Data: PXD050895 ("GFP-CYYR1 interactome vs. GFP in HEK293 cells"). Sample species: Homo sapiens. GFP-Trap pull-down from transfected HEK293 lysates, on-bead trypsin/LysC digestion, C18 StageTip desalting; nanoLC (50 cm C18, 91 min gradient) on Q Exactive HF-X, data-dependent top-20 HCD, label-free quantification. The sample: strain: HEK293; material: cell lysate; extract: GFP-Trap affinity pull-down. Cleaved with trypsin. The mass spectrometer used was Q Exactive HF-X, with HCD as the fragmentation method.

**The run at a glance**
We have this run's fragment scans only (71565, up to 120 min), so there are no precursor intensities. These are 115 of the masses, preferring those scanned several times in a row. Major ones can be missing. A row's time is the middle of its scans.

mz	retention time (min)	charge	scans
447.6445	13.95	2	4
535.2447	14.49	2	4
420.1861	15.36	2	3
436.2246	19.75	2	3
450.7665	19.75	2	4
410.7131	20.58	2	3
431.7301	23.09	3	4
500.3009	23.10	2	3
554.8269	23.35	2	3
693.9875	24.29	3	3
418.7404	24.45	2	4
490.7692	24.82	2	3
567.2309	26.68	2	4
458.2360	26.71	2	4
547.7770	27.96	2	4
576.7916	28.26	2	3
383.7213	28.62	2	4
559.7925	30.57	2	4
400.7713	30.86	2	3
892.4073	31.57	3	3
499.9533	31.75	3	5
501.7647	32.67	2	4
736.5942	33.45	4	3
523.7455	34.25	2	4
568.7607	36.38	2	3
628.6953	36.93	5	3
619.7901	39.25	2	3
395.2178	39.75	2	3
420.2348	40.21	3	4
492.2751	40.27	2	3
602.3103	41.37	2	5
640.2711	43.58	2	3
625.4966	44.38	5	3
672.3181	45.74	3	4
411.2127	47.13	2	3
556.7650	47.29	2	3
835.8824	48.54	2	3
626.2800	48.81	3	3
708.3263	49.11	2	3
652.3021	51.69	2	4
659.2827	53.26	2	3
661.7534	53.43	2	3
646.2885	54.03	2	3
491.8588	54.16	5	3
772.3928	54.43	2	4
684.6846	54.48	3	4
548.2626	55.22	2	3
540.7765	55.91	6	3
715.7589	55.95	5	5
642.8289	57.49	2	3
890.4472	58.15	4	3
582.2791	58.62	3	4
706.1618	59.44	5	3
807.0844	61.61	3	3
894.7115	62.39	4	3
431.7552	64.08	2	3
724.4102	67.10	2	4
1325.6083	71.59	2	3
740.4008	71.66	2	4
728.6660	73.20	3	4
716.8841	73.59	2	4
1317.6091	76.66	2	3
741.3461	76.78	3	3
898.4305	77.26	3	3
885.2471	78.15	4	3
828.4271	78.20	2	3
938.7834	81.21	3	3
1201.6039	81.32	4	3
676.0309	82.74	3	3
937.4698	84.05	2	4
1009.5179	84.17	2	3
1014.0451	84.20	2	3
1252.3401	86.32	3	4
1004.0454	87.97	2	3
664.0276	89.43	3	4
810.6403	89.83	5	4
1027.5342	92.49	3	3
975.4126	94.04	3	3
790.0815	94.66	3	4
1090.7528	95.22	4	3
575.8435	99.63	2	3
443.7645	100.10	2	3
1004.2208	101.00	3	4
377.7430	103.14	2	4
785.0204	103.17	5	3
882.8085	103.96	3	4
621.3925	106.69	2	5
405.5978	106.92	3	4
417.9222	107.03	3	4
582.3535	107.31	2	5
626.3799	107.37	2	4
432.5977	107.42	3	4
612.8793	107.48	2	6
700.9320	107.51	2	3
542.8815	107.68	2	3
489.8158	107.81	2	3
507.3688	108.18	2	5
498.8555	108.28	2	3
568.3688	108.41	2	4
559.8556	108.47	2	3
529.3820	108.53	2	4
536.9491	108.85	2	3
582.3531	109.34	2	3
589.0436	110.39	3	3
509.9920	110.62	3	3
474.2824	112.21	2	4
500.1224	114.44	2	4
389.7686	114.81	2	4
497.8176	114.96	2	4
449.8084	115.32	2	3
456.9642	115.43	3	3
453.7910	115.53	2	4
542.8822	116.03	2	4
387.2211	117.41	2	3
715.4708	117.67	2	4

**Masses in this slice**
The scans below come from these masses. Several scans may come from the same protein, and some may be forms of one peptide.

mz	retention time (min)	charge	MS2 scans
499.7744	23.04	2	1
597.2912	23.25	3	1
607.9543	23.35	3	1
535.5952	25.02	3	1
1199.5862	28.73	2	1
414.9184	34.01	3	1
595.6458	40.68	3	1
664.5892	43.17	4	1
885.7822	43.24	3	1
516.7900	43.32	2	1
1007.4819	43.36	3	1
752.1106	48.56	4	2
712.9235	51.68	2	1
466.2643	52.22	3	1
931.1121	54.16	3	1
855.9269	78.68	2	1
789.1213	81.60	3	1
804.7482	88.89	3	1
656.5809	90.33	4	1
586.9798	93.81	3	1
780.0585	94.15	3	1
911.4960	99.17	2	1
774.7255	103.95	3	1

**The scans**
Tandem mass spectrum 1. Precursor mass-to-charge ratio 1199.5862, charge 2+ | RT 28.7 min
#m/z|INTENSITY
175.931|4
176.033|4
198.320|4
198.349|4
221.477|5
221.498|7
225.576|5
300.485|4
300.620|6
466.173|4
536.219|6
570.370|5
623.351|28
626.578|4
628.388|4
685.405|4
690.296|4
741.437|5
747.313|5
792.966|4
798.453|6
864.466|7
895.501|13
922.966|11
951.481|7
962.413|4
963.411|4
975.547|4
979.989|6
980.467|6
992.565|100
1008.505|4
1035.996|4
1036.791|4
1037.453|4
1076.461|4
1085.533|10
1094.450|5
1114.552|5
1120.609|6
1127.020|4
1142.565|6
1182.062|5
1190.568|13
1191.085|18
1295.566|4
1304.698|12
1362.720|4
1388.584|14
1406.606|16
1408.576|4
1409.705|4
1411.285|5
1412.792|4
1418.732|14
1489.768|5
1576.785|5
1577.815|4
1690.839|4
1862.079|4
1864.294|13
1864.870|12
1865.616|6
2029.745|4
Peak assignments:
* 570.370 = y5
* 741.437 = y8 +GGG
* 798.453 = y9 +G
* 895.501 = y10 +P
* 992.565 = y11 +P
* 1120.609 = y12 +Q
* 1304.698 = y14 +PS
* 1418.732 = y16 +GG
* 1489.768 = y17 +A
* 1576.785 = y18 +S
* 1690.839 = y20 +GG
* 922.966 = y22++ +PG
* 951.481 = y23++ +G
* 979.989 = y24++ +G
* 1008.505 = y25++ +G
* 1085.533 = y27++ +PG
* 1142.565 = y29++ +GG
* 1037.453 = b16
* 1094.450 = b17 +G
* 1406.606 = b20 +PSQ
* 975.547 = y11-NH3
* 536.219 = b9-H2O
* 690.296 = b11-H2O
* 747.313 = b12-H2O
* 962.413 = b15-H2O
* 1076.461 = b17-H2O
* 1388.584 = b20-H2O
* 1190.568 = precursor-H2O++
* 1191.085 = precursor-NH3++
* 963.411 = b15-H2O isotope
Match: GGGGPGGGGPGGGSAGGPSQPPGGGGPGIRK 0.99

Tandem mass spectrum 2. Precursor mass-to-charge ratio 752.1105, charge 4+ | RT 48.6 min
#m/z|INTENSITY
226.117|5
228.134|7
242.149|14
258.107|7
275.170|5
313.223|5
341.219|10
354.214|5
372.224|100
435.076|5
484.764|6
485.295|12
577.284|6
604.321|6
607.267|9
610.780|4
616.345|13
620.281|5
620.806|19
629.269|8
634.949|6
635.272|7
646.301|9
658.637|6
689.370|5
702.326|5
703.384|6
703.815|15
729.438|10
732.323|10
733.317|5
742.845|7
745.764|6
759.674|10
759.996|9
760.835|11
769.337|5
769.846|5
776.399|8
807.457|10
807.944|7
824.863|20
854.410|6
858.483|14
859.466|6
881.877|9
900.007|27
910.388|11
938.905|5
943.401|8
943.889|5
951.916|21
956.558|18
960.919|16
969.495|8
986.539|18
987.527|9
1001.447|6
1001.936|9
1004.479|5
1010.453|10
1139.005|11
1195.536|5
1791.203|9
Peak assignments:
* 275.170 = y3 +AGK
* 372.224 = y4 +P
* 616.345 = y6 +MI
* 729.438 = y7 +I
* 858.483 = y8 +E
* 986.539 = y9 +Q
* 610.780 = b12++
* 646.301 = b13++ +A
* 703.815 = b14++ +N[Deamidated]
* 732.323 = b15++ +G
* 760.835 = b16++ +G
* 824.863 = b17++ +Q
* 881.877 = b18++ +N
* 910.388 = b19++ +G
* 607.267 = b19+++
* 960.919 = b20++ +T
* 1010.453 = b21++ +V
* 1139.005 = b23++ +QE
* 759.674 = b23+++
* 1195.536 = b24++ +I
* 354.214 = y4-H2O
* 969.495 = y9-NH3
* 484.764 = y9-H2O++
* 951.916 = b20-H2O++
* 1001.447 = b21-H2O++
* 1001.936 = b21-NH3++
* 226.117 = int(PAG)
* 228.134 = int(VQ)
* 258.107 = int(QE)
Match: GRGGPPGQFHDNAN[Deamidated]GGQNGTVQEIMIPAGK 0.98

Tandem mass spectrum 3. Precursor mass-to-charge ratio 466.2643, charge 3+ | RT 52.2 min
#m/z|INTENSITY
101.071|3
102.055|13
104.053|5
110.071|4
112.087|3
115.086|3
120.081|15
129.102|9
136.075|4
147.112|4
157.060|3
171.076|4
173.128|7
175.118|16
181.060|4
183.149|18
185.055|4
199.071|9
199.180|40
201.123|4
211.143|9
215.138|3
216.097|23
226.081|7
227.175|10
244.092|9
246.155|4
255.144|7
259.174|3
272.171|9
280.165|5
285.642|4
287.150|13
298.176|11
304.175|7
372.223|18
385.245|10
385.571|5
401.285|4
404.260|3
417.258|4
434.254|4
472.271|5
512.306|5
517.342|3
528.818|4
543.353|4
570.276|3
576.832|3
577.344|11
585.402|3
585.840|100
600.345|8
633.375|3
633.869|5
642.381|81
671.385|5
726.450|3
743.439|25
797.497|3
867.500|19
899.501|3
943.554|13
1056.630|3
Peak assignments:
* 175.118 = y1 +R
* 404.260 = y3 +TK
* 517.342 = y4 +L
* 259.174 = y4++
* 743.439 = y6 +PE
* 372.223 = y6++
* 943.554 = y8 +SL
* 1056.630 = y9 +L
* 528.818 = y9++
* 577.344 = y10++ +P
* 244.092 = b2 +NE
* 226.081 = b2-H2O
* 216.097 = a2
* 280.165 = int(PLS-H2O)
* 298.176 = int(PLS)
* 472.271 = int(ELTK)
* 102.055 = Imm-E
* 112.087 = Imm-R-NH3
Match: NEPLSLPELTKR 0.99
Probably co-isolated: ILFRPVASQLPR/3 at m/z 466.29, with b2 227.175, y2 272.171, y5 600.345, y6 671.385, b7 797.497, y8 867.500

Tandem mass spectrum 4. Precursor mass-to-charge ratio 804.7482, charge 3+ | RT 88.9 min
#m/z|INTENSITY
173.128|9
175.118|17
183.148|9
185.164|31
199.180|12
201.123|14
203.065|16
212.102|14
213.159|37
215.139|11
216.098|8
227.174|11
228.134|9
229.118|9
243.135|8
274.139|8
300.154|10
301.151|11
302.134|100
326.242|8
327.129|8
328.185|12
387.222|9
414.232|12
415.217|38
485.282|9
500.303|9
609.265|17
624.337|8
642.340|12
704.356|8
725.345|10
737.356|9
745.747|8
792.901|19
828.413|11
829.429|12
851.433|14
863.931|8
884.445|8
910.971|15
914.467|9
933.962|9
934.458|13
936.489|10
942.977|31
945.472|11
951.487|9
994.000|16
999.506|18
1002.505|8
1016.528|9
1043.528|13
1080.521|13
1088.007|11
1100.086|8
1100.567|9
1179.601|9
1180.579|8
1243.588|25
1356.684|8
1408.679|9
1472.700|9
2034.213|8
Peak assignments:
* 609.265 = y5
* 737.356 = y6 +K
* 951.487 = y8 +TL
* 1080.521 = y9 +E
* 1243.588 = y10 +Y
* 1356.684 = y11 +I
* 792.901 = y13++ +LD
* 828.413 = y14++ +A
* 863.931 = y15++ +A
* 914.467 = y16++ +T
* 942.977 = y17++ +G
* 999.506 = y18++ +L
* 203.065 = b2 +SD
* 302.134 = b3 +V
* 415.217 = b4 +L
* 934.458 = y8-NH3
* 1016.528 = y9-CH4SO
* 1179.601 = y10-CH4SO
* 910.971 = y17-CH4SO++
* 933.962 = y17-H2O++
* 274.139 = a3
* 387.222 = a4
* 185.164 = int(VL-CO)
* 199.180 = int(LL-CO)
* 201.123 = int(LD-CO)
* 213.159 = int(VL)
* 215.139 = int(TL)
* 227.174 = int(LL)
* 229.118 = int(LD)
* 300.154 = int(ALD)
* 301.151 = int(GTAA)
* 326.242 = int(VLL)
* 328.185 = int(DVL)
Match: SDVLLGTAALDIYETLKSNNM[Oxidation]K 0.99

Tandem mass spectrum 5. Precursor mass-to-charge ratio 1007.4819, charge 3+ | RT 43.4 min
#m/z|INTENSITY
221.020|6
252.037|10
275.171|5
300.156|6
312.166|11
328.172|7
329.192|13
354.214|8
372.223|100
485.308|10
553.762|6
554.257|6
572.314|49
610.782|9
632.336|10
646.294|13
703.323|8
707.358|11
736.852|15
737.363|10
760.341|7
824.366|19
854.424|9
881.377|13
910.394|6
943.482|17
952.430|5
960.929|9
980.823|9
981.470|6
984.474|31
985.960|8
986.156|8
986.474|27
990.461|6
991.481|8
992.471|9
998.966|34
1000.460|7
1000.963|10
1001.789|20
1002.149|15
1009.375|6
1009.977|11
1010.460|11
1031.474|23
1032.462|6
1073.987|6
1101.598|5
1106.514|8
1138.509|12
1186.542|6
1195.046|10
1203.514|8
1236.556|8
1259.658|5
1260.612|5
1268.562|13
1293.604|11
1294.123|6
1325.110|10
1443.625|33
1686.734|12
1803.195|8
Compared with scan 2, the neutral mass is about 15.01 Da heavier. The peaks in common include scan 2's b12++, b13++, y3 and y4.
Peak assignments:
* 275.171 = y3 +AGK
* 372.223 = y4 +P
* 485.308 = y5 +I
* 632.336 = y6 +M[Oxidation]
* 1101.598 = y10
* 1259.658 = y12 +GT
* 328.172 = b4
* 707.358 = b8
* 854.424 = b9 +F
* 991.481 = b10 +H
* 1106.514 = b11 +D
* 553.762 = b11++
* 610.782 = b12++ +N
* 646.294 = b13++ +A
* 703.323 = b14++ +N
* 760.341 = b16++ +GG
* 824.366 = b17++ +Q
* 881.377 = b18++ +N
* 1009.977 = b21++ +GTV
* 1073.987 = b22++ +Q
* 1138.509 = b23++ +E
* 1195.046 = b24++ +I
* 1268.562 = b25++ +M[Oxidation]
* 1325.110 = b26++ +I
* 354.214 = y4-H2O
* 1203.514 = b12-NH3
* 1000.963 = b21-H2O++
* 1186.542 = b24-NH3++
Match: GRGGPPGQFHDNANGGQNGTVQEIM[Oxidation]IPAGK 0.99

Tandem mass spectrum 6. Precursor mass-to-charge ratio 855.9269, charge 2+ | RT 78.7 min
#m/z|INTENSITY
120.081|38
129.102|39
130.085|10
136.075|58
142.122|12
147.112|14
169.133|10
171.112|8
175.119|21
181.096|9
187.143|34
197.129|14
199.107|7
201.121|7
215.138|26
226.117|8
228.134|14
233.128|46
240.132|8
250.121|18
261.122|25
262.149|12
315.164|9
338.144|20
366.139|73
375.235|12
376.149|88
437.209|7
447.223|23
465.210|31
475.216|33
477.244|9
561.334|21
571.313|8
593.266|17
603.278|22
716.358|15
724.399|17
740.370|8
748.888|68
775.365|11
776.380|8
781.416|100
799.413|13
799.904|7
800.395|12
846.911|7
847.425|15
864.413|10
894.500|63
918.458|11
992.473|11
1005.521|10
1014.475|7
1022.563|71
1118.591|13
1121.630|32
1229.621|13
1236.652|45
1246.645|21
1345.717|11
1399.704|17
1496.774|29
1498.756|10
Peak assignments:
* 147.112 = y1 +K
* 250.121 = y2 +C
* 477.244 = y4 +NL
* 847.425 = y7 +QLE
* 918.458 = y8 +A
* 1118.591 = y10 +SL
* 1246.645 = y11 +Q
* 1345.717 = y12 +V
* 799.413 = y14++ +DH
* 366.139 = b3 +[Acetyl]-ADH
* 465.210 = b4 +V
* 593.266 = b5 +Q
* 864.413 = b8 +SLA
* 992.473 = b9 +Q
* 129.102 = y1-H2O
* 130.085 = y1-NH3
* 1229.621 = y11-NH3
* 775.365 = b7-H2O
* 338.144 = a3
* 437.209 = a4
* 846.911 = precursor-H2O++
* 315.164 = int(VQS)
Match: [Acetyl]-ADHVQSLAQLENLCK 0.99
Probably co-isolated: ITPYDVQLGYSVLSR/2 at m/z 855.96, with y1 175.119, b2 215.138, y2 262.149, y3 375.235, y5 561.334, y6 724.399, y7 781.416, y8 894.500, y9 1022.563, y10 1121.630, y11 1236.652, y13 1496.774

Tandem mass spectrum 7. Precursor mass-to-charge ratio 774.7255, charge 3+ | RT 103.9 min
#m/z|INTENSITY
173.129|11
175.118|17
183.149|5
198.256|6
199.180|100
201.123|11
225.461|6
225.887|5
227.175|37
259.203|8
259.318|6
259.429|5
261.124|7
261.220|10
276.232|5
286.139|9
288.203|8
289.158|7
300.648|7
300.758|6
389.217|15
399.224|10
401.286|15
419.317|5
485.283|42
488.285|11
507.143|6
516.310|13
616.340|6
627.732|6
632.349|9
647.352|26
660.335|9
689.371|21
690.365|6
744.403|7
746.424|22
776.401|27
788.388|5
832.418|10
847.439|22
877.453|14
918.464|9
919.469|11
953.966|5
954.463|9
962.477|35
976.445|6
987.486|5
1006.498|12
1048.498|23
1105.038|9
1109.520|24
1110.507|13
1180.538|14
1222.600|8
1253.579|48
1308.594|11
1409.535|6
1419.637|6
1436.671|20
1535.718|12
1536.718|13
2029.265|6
Peak assignments:
* 175.118 = y1 +R
* 288.203 = y2 +L
* 401.286 = y3 +I
* 516.310 = y4 +D
* 647.352 = y5 +M
* 746.424 = y6 +V
* 877.453 = y7 +M
* 1006.498 = y8 +E
* 1109.520 = y9 +C
* 1180.538 = y10 +A
* 1308.594 = y11 +Q
* 1436.671 = y12 +Q
* 1535.718 = y13 +V
* 832.418 = y14++ +K
* 962.477 = y16++ +PY
* 1048.498 = y18++ +GD
* 1105.038 = y19++ +I
* 227.175 = b2 +II
* 399.224 = b4 +GD
* 1419.637 = y12-NH3
* 953.966 = y16-NH3++
* 199.180 = a2
* 261.124 = int(PY)
* 286.139 = int(IGD)
* 389.217 = int(PYK)
* 488.285 = int(PYKV)
* 616.340 = int(PYKVQ)
* 744.403 = int(PYKVQQ)
* 954.463 = y16-NH3++ isotope
* 1536.718 = y13 isotope
Match: IIGDPYKVQQACEMVMDILR 0.99

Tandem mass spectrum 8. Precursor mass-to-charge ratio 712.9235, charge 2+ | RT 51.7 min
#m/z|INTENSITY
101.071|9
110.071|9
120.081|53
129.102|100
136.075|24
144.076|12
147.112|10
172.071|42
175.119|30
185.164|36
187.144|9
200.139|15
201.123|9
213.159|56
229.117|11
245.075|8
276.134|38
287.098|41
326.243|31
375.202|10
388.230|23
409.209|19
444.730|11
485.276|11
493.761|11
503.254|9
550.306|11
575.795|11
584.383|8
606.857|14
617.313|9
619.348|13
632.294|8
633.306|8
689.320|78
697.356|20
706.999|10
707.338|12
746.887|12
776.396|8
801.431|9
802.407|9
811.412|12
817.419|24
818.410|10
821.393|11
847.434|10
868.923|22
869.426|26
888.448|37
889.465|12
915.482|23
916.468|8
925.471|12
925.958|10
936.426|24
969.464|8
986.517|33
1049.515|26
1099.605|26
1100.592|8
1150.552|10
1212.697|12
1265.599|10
Peak assignments:
* 147.112 = y1 +K
* 584.383 = y5
* 801.431 = y7 +NC
* 915.482 = y8 +N
* 986.517 = y9 +A
* 493.761 = y9++
* 1099.605 = y10 +L
* 550.306 = y10++
* 1212.697 = y11 +I
* 606.857 = y11++
* 213.159 = b2 +LV
* 326.243 = b3 +I
* 129.102 = y1-H2O
* 185.164 = a2
Match: LVILANNCPALRK 0.99
Probably co-isolated: NGDLDEVKDYVAKGEDVNR/3 at m/z 712.68, with b2 172.071, y1 175.119, b3 287.098, y3 388.230, y4 503.254, y6 689.320, y7 817.419, y8 888.448

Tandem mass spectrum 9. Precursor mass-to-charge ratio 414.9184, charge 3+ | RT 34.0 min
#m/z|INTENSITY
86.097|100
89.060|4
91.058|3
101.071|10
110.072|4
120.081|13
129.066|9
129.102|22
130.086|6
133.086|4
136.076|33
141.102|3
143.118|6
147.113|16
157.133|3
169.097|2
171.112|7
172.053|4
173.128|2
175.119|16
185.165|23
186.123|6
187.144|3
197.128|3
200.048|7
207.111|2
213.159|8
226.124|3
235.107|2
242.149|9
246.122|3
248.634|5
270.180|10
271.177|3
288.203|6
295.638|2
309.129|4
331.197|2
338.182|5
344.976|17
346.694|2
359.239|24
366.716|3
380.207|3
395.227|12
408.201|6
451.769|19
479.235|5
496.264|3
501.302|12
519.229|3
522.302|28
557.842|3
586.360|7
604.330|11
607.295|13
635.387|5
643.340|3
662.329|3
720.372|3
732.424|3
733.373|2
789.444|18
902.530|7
Peak assignments:
* 147.113 = y1 +K
* 604.330 = y6
* 732.424 = y7 +K
* 366.716 = y7++
* 789.444 = y8 +G
* 395.227 = y8++
* 902.530 = y9 +I
* 451.769 = y9++
* 501.302 = y10++ +V
* 557.842 = y11++ +L
* 586.360 = y12++ +G
* 129.066 = b2 +AG
* 242.149 = b3 +L
* 129.102 = y1-H2O
* 130.086 = y1-NH3
* 101.071 = a2
* 143.118 = int(GL-CO)
* 171.112 = int(GL)
* 185.165 = int(LV-CO)
* 186.123 = int(GK)
* 213.159 = int(LV)
* 270.180 = int(GLV)
* 86.097 = Imm-L/I
Match: AGLVIGKGGETIK 0.99

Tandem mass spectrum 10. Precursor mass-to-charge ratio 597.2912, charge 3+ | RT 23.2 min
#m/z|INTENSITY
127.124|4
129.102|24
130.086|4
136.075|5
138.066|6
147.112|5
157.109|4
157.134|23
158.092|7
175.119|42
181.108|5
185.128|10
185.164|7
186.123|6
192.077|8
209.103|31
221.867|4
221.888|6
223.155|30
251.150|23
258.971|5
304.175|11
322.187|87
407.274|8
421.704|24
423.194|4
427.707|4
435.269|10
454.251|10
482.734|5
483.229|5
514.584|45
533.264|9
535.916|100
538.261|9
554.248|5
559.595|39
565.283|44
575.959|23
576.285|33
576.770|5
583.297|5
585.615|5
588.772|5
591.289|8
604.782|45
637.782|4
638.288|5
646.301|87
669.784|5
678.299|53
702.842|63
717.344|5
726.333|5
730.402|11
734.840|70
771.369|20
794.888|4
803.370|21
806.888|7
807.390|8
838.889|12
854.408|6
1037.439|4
Peak assignments:
* 175.119 = y1 +R
* 454.251 = y4 +HAA
* 583.297 = y5 +E
* 421.704 = y7++ +RC
* 604.782 = y11++
* 678.299 = y12++ +M[Oxidation]
* 734.840 = y13++ +I
* 803.370 = y14++ +H
* 535.916 = y14+++
* 838.889 = y15++ +A
* 559.595 = y15+++
* 185.128 = b2 +IA
* 322.187 = b3 +H
* 435.269 = b4 +I
* 157.109 = y1-H2O
* 158.092 = y1-NH3
* 565.283 = y5-H2O
* 646.301 = y12-CH4SO++
* 669.784 = y12-NH3++
* 702.842 = y13-CH4SO++
* 726.333 = y13-NH3++
* 771.369 = y14-CH4SO++
* 806.888 = y15-CH4SO++
* 304.175 = b3-H2O
* 157.134 = a2
* 407.274 = a4
* 575.959 = precursor-CH4SO+++
* 591.289 = precursor-H2O+++
* 181.108 = int(AH-CO)
* 209.103 = int(AH)
* 223.155 = int(HI-CO)
* 251.150 = int(HI)
* 807.390 = y15-CH4SO++ isotope
Match: IAHIM[Oxidation]GPPDRCEHAAR 0.99

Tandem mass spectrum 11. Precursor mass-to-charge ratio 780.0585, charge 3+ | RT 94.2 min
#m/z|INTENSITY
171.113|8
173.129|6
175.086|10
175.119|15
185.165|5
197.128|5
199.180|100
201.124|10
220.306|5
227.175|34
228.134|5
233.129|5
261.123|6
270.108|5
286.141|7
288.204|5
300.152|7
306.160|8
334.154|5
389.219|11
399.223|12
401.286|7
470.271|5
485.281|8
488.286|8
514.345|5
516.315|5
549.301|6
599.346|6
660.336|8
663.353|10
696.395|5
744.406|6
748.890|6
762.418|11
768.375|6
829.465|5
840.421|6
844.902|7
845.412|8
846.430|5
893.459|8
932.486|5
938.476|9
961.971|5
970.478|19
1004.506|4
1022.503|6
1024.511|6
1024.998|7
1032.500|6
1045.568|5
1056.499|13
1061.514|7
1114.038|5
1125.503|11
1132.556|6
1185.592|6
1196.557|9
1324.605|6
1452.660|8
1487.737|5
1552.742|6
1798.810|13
Compared with scan 7, this peptide measures about 16.00 Da heavier. Shared peaks include that scan's b2, b4, y1, y2, y3 and y4. Moved by the same mass: scan 7's y5 to 663.353, y6 to 762.418, y7 to 893.459, y8 to 1022.503, y9 to 1125.503.
Peak assignments:
* 175.119 = y1 +R
* 288.204 = y2 +L
* 401.286 = y3 +I
* 516.315 = y4 +D
* 663.353 = y5 +M[Oxidation]
* 762.418 = y6 +V
* 893.459 = y7 +M
* 1022.503 = y8 +E
* 1125.503 = y9 +C
* 1196.557 = y10 +A
* 1324.605 = y11 +Q
* 1452.660 = y12 +Q
* 840.421 = y14++ +KV
* 970.478 = y16++ +PY
* 1056.499 = y18++ +GD
* 227.175 = b2 +II
* 399.223 = b4 +GD
* 744.406 = y6-H2O
* 829.465 = y7-CH4SO
* 1061.514 = y9-CH4SO
* 1132.556 = y10-CH4SO
* 1487.737 = y13-CH4SO
* 938.476 = y16-CH4SO++
* 961.971 = y16-NH3++
* 199.180 = a2
* 171.113 = int(IG)
* 228.134 = int(VQ)
* 233.129 = int(PY-CO)
* 261.123 = int(PY)
* 270.108 = int(GDP)
* 286.141 = int(IGD)
* 389.219 = int(PYK)
* 488.286 = int(PYKV)
Match: IIGDPYKVQQACEMVM[Oxidation]DILR 0.99

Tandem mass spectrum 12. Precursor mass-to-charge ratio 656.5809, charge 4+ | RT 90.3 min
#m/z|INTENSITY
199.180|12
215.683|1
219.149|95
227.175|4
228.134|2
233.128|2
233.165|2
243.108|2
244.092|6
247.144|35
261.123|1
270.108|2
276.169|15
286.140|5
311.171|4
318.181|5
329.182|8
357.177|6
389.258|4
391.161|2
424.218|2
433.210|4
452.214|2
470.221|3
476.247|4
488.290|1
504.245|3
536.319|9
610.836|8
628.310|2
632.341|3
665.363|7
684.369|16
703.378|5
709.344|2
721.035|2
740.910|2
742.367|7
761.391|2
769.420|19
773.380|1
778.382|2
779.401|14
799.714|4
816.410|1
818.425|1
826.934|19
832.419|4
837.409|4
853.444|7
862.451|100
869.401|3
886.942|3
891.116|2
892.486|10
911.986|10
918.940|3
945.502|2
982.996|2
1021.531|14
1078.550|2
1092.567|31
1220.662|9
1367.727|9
Peak assignments:
* 869.401 = y14++
* 918.940 = y15++ +V
* 982.996 = y16++ +K
* 742.367 = y18+++ +PY
* 799.714 = y20+++ +GD
* 837.409 = y21+++ +I
* 628.310 = y21++++
* 227.175 = b2 +II
* 886.942 = y15-CH4SO++
* 769.420 = b7-H2O
* 199.180 = a2
Match: IIGDPYKVQQACEM[Oxidation]VMDILRER 0.45; else IIGDPYKVQQACEMVM[Oxidation]DILRER 0.45
Probably co-isolated: FVADGIFKAELNEFLTR/3 at m/z 657.35, with b2 247.144, b3 318.181, b4 433.210, y4 536.319, y5 665.363, y6 779.401, y7 892.486, y8 1021.531, b10 1078.550, y9 1092.567, y10 1220.662, y11 1367.727

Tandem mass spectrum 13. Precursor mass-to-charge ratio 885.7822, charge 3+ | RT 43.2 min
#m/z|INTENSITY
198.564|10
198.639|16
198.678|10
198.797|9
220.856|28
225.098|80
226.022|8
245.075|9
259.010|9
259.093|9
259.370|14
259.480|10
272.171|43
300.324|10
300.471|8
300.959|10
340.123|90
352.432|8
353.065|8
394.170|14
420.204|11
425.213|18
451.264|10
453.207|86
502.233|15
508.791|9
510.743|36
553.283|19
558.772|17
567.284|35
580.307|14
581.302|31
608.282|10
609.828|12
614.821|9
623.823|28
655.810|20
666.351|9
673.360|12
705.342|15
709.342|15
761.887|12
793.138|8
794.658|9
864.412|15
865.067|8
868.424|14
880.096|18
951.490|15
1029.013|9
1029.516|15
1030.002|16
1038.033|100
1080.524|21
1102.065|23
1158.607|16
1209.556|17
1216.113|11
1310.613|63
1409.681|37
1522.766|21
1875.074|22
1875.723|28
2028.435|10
Peak assignments:
* 451.264 = y3 +YIR
* 580.307 = y4 +E
* 709.342 = y5 +E
* 951.490 = y7 +NK
* 1080.524 = y8 +E
* 1209.556 = y9 +E
* 1310.613 = y10 +T
* 655.810 = y10++
* 1409.681 = y11 +V
* 705.342 = y11++
* 1522.766 = y12 +L
* 761.887 = y12++
* 1038.033 = y18++
* 1102.065 = y19++ +K
* 1158.607 = y20++ +L
* 1216.113 = y21++ +D
* 225.098 = b2 +SH
* 340.123 = b3 +D
* 453.207 = b4 +L
* 581.302 = b5 +K
* 425.213 = b8++ +PNG
* 510.743 = b10++ +GN
* 567.284 = b11++ +I
* 623.823 = b12++ +L
* 673.360 = b13++ +V
* 1029.013 = y18-H2O++
* 502.233 = b10-NH3++
* 558.772 = b11-NH3++
* 614.821 = b12-H2O++
* 1029.516 = b19-H2O++
* 1030.002 = b19-NH3++
* 880.096 = precursor-NH3+++
* 259.093 = int(EE)
Match: SHDLKPNGGNILVTEENKEEYIR 0.99

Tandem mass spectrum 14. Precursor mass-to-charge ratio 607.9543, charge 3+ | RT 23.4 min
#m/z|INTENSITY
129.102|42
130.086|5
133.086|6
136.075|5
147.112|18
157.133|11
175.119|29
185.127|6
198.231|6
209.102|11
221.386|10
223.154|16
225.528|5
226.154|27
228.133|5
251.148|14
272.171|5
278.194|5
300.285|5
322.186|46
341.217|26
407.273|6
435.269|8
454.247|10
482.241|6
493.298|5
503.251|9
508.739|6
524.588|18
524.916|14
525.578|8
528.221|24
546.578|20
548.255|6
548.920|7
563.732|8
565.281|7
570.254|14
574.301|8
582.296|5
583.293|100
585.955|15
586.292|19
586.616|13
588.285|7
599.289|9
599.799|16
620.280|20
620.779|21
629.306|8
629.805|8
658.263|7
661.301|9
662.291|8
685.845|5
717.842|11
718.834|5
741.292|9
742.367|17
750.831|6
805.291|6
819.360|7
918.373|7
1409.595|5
Peak assignments:
* 175.119 = y1 +R
* 454.247 = y4 +HAA
* 583.293 = y5 +E
* 620.779 = y11++
* 750.831 = y13++ +IM[Oxidation]
* 819.360 = y14++ +H
* 546.578 = y14+++
* 570.254 = y15+++ +A
* 185.127 = b2 +IA
* 322.186 = b3 +H
* 435.269 = b4 +I
* 582.296 = b5 +M[Oxidation]
* 620.280 = b11++
* 565.281 = y5-H2O
* 718.834 = y13-CH4SO++
* 157.133 = a2
* 407.273 = a4
* 586.616 = precursor-CH4SO+++
Match: IAHIM[Oxidation]GPPDRC[Dioxidation]EHAAR 0.35

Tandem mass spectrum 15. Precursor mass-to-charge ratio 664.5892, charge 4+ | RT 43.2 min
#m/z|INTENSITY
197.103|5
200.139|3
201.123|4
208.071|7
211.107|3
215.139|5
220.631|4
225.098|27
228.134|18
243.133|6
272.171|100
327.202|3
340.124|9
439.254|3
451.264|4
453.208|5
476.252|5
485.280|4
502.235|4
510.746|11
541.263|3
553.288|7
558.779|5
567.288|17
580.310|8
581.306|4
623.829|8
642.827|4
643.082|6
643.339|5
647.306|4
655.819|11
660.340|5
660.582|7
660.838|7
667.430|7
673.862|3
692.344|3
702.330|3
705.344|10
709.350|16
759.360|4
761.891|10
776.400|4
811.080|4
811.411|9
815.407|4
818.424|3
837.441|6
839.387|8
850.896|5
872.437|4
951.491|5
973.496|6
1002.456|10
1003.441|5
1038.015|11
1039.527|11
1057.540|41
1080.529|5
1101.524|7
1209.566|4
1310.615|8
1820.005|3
Same neutral mass as scan 13, at another charge and at about the same time. Shared peaks include that scan's y7, y8, y9, y10, y10++, y11++, y12++ and y18++.
Peak assignments:
* 451.264 = y3 +YIR
* 580.310 = y4 +E
* 709.350 = y5 +E
* 837.441 = y6 +K
* 951.491 = y7 +N
* 476.252 = y7++
* 1080.529 = y8 +E
* 1209.566 = y9 +E
* 1310.615 = y10 +T
* 655.819 = y10++
* 705.344 = y11++ +V
* 761.891 = y12++ +L
* 818.424 = y13++ +I
* 1038.015 = y18++
* 692.344 = y18+++
* 811.080 = y21+++ +DLK
* 642.827 = y22++++ +H
* 225.098 = b2 +SH
* 340.124 = b3 +D
* 453.208 = b4 +L
* 581.306 = b5 +K
* 510.746 = b10++
* 567.288 = b11++ +I
* 623.829 = b12++ +L
* 647.306 = y10-NH3++
* 1002.456 = b10-H2O
* 1003.441 = b10-NH3
* 502.235 = b10-NH3++
* 558.779 = b11-NH3++
* 197.103 = a2
* 660.340 = precursor-NH3++++
* 200.139 = int(NI-CO)
* 201.123 = int(VT)
* 228.134 = int(NI)
* 643.082 = y22++++ isotope
* 643.339 = y22++++ 2nd isotope
* 811.411 = y21+++ isotope
Match: SHDLKPNGGNILVTEENKEEYIR 0.99

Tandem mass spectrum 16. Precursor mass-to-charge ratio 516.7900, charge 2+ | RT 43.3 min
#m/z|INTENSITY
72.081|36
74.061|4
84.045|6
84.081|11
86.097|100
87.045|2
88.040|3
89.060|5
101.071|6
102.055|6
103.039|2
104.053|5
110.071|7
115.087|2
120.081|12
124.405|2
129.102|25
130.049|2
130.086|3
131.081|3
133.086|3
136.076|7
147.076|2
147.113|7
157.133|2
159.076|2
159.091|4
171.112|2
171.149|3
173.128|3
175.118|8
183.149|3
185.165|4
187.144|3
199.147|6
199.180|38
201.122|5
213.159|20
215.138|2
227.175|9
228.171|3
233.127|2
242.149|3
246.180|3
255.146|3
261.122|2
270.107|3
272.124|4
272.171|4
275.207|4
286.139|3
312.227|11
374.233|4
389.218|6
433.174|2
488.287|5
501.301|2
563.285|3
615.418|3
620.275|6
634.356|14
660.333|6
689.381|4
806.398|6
Peak assignments: none
Match: none found

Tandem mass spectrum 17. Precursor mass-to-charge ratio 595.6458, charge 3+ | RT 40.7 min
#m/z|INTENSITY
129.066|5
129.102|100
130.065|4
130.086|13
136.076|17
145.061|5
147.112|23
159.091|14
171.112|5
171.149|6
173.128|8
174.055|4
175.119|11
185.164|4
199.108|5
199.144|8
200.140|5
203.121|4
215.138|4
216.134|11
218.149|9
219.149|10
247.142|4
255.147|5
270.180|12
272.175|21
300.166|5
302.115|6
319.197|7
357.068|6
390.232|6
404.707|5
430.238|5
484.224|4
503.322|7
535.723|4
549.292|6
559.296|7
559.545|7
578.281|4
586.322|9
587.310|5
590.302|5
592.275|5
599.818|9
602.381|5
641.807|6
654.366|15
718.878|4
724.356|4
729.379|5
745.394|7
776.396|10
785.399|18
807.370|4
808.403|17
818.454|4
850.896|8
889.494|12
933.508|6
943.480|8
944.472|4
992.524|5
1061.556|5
Peak assignments:
* 147.112 = y1 +K
* 218.149 = y2 +A
* 319.197 = y3 +T
* 390.232 = y4 +A
* 503.322 = y5 +L
* 602.381 = y6 +V
* 933.508 = y9 +DCL
* 1061.556 = y10 +Q
* 599.818 = y11++ +H
* 785.399 = y14++ +EEL
* 216.134 = b2 +SK
* 587.310 = b5 +EEL
* 724.356 = b6 +H
* 484.224 = b8++ +QD
* 535.723 = b9++ +C
* 592.275 = b10++ +L
* 641.807 = b11++ +V
* 129.102 = y1-H2O
* 130.086 = y1-NH3
* 200.140 = y2-H2O
* 776.396 = y14-H2O++
* 199.108 = b2-NH3
Match: SKEELHQDCLVLATAK 0.99

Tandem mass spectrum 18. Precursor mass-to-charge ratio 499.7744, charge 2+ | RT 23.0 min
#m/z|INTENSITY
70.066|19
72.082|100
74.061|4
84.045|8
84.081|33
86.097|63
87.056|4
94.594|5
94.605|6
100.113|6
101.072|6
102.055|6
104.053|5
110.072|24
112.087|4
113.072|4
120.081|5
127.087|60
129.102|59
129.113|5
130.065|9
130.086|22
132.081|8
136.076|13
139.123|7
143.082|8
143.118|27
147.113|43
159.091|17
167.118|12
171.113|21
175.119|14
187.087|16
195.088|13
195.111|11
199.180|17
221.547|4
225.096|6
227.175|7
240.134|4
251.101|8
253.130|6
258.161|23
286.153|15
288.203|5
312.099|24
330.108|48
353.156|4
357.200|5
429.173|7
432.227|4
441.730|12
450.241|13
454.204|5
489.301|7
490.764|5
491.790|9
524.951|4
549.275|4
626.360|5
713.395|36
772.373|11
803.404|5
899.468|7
Peak assignments:
* 147.113 = y1 +K
* 489.301 = y4 +QTL
* 626.360 = y5 +H
* 713.395 = y6 +S
* 357.200 = y6++
* 899.468 = y7 +W
* 450.241 = y7++
* 286.153 = b2 +VW
* 129.102 = y1-H2O
* 130.086 = y1-NH3
* 441.730 = y7-NH3++
* 258.161 = a2
* 490.764 = precursor-H2O++
* 225.096 = int(SH)
* 353.156 = int(SHQ)
* 454.204 = int(SHQT)
* 72.082 = Imm-V
* 74.061 = Imm-T
* 84.045 = Imm-Q-NH3
* 84.081 = Imm-K-NH3
* 86.097 = Imm-L/I
* 101.072 = Imm-Q
* 110.072 = Imm-H
* 159.091 = Imm-W
Match: VWSHQTLK 0.99

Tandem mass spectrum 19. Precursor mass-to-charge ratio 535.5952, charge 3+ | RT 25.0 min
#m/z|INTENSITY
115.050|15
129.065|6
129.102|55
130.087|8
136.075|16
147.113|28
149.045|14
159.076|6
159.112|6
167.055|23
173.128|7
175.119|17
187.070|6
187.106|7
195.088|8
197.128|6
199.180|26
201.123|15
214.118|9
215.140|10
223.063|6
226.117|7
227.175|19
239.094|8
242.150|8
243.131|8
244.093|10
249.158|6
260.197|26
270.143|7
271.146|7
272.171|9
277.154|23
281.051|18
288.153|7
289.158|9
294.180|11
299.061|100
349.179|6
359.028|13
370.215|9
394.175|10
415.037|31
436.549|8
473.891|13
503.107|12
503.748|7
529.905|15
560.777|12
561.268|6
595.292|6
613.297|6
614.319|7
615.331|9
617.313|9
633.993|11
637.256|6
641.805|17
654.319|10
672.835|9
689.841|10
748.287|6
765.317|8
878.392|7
Peak assignments:
* 147.113 = y1 +K
* 394.175 = y4 +SGC
* 637.256 = y6 +QD
* 765.317 = y7 +Q
* 878.392 = y8 +I
* 503.748 = y9++ +K
* 560.777 = y10++ +N
* 617.313 = y11++ +I
* 115.050 = b2 +GG
* 244.093 = b3 +E
* 129.102 = y1-H2O
* 130.087 = y1-NH3
* 748.287 = y7-NH3
* 672.835 = y12-NH3++
Match: GGEQINKIQQDSGCK 0.99

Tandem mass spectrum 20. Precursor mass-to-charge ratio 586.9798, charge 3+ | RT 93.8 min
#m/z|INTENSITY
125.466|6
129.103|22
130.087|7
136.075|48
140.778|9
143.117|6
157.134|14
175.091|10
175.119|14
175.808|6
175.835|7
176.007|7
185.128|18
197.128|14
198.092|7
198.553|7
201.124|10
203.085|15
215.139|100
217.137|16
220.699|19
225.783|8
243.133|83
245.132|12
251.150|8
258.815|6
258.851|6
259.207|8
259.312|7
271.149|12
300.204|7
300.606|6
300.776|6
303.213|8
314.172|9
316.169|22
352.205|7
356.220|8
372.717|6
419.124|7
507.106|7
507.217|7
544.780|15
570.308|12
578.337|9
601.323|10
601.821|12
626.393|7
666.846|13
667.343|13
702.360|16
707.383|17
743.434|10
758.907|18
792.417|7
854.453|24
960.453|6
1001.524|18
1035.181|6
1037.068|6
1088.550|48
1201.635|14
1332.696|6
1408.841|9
Peak assignments:
* 303.213 = y2 +RK
* 578.337 = y4 +QF
* 707.383 = y5 +E
* 854.453 = y6 +F
* 1001.524 = y7 +F
* 1088.550 = y8 +S
* 544.780 = y8++
* 1201.635 = y9 +L
* 601.323 = y9++
* 666.846 = y10++ +M
* 702.360 = y11++ +A
* 758.907 = y12++ +L
* 243.133 = b2 +LE
* 356.220 = b3 +L
* 129.103 = y1-H2O
* 130.087 = y1-NH3
* 215.139 = a2
* 157.134 = int(LA-CO)
* 175.091 = int(AM-CO)
* 185.128 = int(LA)
* 201.124 = int(LS)
* 203.085 = int(AM)
* 217.137 = int(ML-CO)
* 245.132 = int(ML)
* 314.172 = int(ELA)
* 316.169 = int(LAM)
* 601.821 = y9++ isotope
* 667.343 = y10++ isotope
Match: LELAMLSFFEQFRK 0.99

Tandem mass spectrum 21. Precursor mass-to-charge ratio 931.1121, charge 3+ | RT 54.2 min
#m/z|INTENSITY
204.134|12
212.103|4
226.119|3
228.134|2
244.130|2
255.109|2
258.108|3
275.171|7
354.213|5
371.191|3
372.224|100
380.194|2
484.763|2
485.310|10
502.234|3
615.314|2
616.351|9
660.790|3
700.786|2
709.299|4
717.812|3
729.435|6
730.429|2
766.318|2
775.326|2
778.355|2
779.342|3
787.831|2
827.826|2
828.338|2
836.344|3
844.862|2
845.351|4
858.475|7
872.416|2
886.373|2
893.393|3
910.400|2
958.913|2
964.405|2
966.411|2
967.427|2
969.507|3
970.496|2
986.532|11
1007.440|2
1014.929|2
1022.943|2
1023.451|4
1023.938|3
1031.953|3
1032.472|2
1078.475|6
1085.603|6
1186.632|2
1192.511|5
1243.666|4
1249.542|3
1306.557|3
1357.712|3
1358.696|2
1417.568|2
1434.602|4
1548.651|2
Relative to scan 2, the neutral mass is about 214.10 Da lighter. The peaks in common include scan 2's y3, y4, y6, y7, y8 and y9. Moved by the same mass, divided by the ion's charge: scan 2's b17++ to 717.812 (b15++ here), b23++ to 1031.953 (b21++ here).
Peak assignments:
* 204.134 = y2 +GK
* 275.171 = y3 +A
* 372.224 = y4 +P
* 485.310 = y5 +I
* 616.351 = y6 +M
* 729.435 = y7 +I
* 858.475 = y8 +E
* 986.532 = y9 +Q
* 1085.603 = y10 +V
* 1186.632 = y11 +T
* 1243.666 = y12 +G
* 1357.712 = y13 +N
* 212.103 = b3 +GGP
* 778.355 = b8
* 893.393 = b9 +D
* 1007.440 = b10 +N
* 1078.475 = b11 +A
* 1192.511 = b12 +N
* 1249.542 = b13 +G
* 1306.557 = b14 +G
* 1434.602 = b15 +Q
* 717.812 = b15++
* 1548.651 = b16 +N
* 967.427 = b20++
* 1031.953 = b21++ +E
* 354.213 = y4-H2O
* 969.507 = y9-NH3
* 484.763 = y9-H2O++
* 1417.568 = b15-NH3
* 709.299 = b15-NH3++
* 766.318 = b16-NH3++
* 844.862 = b18-H2O++
* 845.351 = b18-NH3++
* 958.913 = b20-NH3++
* 1022.943 = b21-H2O++
* 1023.451 = b21-NH3++
* 226.119 = int(PAG)
* 228.134 = int(VQ)
* 258.108 = int(QE)
* 371.191 = int(QEI)
* 380.194 = int(PPGQ)
* 502.234 = int(QEIM)
Match: GGPPGQFHDNANGGQNGTVQEIMIPAGK 0.99

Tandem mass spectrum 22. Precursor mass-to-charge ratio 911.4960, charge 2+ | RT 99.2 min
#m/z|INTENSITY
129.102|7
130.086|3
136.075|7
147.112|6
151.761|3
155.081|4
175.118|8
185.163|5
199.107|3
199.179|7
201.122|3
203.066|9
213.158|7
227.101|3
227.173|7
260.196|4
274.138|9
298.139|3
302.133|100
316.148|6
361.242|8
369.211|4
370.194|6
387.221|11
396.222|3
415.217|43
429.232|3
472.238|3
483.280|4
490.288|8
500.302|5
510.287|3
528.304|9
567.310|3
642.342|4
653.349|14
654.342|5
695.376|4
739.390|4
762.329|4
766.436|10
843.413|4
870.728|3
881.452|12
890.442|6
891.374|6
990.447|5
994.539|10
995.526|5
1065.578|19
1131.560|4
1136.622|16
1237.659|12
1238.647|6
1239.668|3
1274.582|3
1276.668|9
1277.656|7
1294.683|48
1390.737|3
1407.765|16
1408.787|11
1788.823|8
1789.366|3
Against scan 4, this peptide measures about 590.25 Da lighter. Recurring here: scan 4's b2, b3 and b4. Shifted by that mass: that scan's y6 to 147.112 (y1 here), y8 to 361.242 (y3 here), y10 to 653.349 (y5 here), y11 to 766.436 (y6 here).
Peak assignments:
* 147.112 = y1 +K
* 260.196 = y2 +L
* 361.242 = y3 +T
* 490.288 = y4 +E
* 653.349 = y5 +Y
* 766.436 = y6 +I
* 881.452 = y7 +D
* 994.539 = y8 +L
* 1065.578 = y9 +A
* 1136.622 = y10 +A
* 1237.659 = y11 +T
* 1294.683 = y12 +G
* 1407.765 = y13 +L
* 203.066 = b2 +SD
* 302.133 = b3 +V
* 415.217 = b4 +L
* 528.304 = b5 +L
* 129.102 = y1-H2O
* 130.086 = y1-NH3
* 1276.668 = y12-H2O
* 1277.656 = y12-NH3
* 1390.737 = y13-NH3
* 695.376 = y13-H2O++
* 510.287 = b5-H2O
* 567.310 = b6-H2O
* 739.390 = b8-H2O
* 274.138 = a3
* 387.221 = a4
* 500.302 = a5
* 185.163 = int(VL-CO)
* 199.179 = int(LL-CO)
* 213.158 = int(VL)
* 227.173 = int(LL)
* 136.075 = Imm-Y
Match: SDVLLGTAALDIYETLK 0.99
Probably co-isolated: ICDPGLTAFEPEALGNLVEGMDFHR/3 at m/z 911.10, with y1 175.118, y6 762.329, y7 891.374, y8 990.447, y11 1274.582

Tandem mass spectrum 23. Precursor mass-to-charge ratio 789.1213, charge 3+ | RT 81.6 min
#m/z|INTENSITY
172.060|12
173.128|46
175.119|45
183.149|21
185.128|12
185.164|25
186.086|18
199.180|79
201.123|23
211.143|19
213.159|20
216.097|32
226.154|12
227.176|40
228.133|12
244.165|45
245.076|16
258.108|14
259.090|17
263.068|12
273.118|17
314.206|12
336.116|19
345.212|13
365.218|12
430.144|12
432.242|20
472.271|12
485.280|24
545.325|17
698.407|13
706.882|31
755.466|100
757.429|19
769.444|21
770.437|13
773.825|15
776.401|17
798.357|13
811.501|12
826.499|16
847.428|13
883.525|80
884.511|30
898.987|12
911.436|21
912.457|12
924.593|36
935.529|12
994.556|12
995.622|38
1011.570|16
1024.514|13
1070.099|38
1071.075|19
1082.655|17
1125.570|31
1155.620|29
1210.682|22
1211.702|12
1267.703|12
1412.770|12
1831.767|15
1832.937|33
Peak assignments:
* 244.165 = y2 +PK
* 345.212 = y3 +T
* 432.242 = y4 +S
* 545.325 = y5 +L
* 755.466 = y7 +PL
* 826.499 = y8 +A
* 883.525 = y9 +G
* 1011.570 = y10 +Q
* 1155.620 = y12 +GS
* 1070.099 = y21++
* 227.176 = b2 +LL
* 314.206 = b3 +S
* 698.407 = b6 +LDR
* 811.501 = b7 +L
* 924.593 = b8 +L
* 995.622 = b9 +A
* 1082.655 = b10 +S
* 770.437 = b15++
* 226.154 = y2-H2O
* 994.556 = y10-NH3
* 199.180 = a2
* 173.128 = int(LS-CO)
* 183.149 = int(PL-CO)
* 185.128 = int(LA)
* 186.086 = int(QG)
* 201.123 = int(LS)
* 211.143 = int(PL)
* 216.097 = int(SQ)
* 273.118 = int(SQG)
Match: LLSLDRLLASQGSQGAPLLSTPK 0.99

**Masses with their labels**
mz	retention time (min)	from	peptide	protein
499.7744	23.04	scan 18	VWSHQTLK	ITCH
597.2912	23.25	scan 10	IAHIM[Oxidation]GPPDRCEHAAR	KHSRP
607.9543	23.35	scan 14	IAHIM[Oxidation]GPPDRC[Dioxidation]EHAAR (only a guess)	KHSRP, if the peptide is right
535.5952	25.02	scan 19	GGEQINKIQQDSGCK	KHSRP
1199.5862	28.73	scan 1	GGGGPGGGGPGGGSAGGPSQPPGGGGPGIRK	KHSRP
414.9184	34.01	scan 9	AGLVIGKGGETIK	KHSRP (or a close relative)
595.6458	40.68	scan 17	SKEELHQDCLVLATAK	GEMIN5
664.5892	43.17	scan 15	SHDLKPNGGNILVTEENKEEYIR	ITCH
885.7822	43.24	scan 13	SHDLKPNGGNILVTEENKEEYIR	ITCH
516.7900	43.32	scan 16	unassigned	-
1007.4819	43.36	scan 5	GRGGPPGQFHDNANGGQNGTVQEIM[Oxidation]IPAGK	KHSRP
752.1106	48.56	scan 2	GRGGPPGQFHDNAN[Deamidated]GGQNGTVQEIMIPAGK	KHSRP
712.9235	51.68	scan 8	LVILANNCPALRK	RPL30
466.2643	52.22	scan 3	NEPLSLPELTKR	GEMIN5
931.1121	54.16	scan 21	GGPPGQFHDNANGGQNGTVQEIMIPAGK	KHSRP
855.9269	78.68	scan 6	[Acetyl]-ADHVQSLAQLENLCK	XPO7
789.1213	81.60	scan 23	LLSLDRLLASQGSQGAPLLSTPK	KIF22
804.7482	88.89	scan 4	SDVLLGTAALDIYETLKSNNM[Oxidation]K	ITCH
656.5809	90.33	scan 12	IIGDPYKVQQACEM[Oxidation]VMDILRER (site uncertain)	KHSRP
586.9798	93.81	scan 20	LELAMLSFFEQFRK	XPO7
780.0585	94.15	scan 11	IIGDPYKVQQACEMVM[Oxidation]DILR	KHSRP
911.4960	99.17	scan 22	SDVLLGTAALDIYETLK	ITCH
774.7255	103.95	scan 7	IIGDPYKVQQACEMVMDILR	KHSRP

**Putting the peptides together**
- Scans 1, 2, 5, 7, 9, 10, 11, 12, 19 and 21: 8 peptides of Far upstream element-binding protein 2 (KHSRP, Q92945). These scans cover residues 41-71, 163-177, 215-257, 285-306 and 369-384 of its 711 residues. 1 of the peptides could also come from a close relative. Scan 14 may belong here too.
- Scans 3 and 17: 2 peptides of Gem-associated protein 5 (GEMIN5, Q8TEQ6). These scans cover residues 859-874 and 1426-1437 of its 1508 residues.
- Scans 4, 13, 15, 18 and 22: 4 peptides of E3 ubiquitin-protein ligase Itchy homolog (ITCH, Q96J02). These scans cover residues 83-112 and 717-739 of its 903 residues.
- Scans 6 and 20: 2 peptides of Exportin-7 (XPO7, Q9UIA9). These scans cover residues 2-16 and 546-559 of its 1087 residues.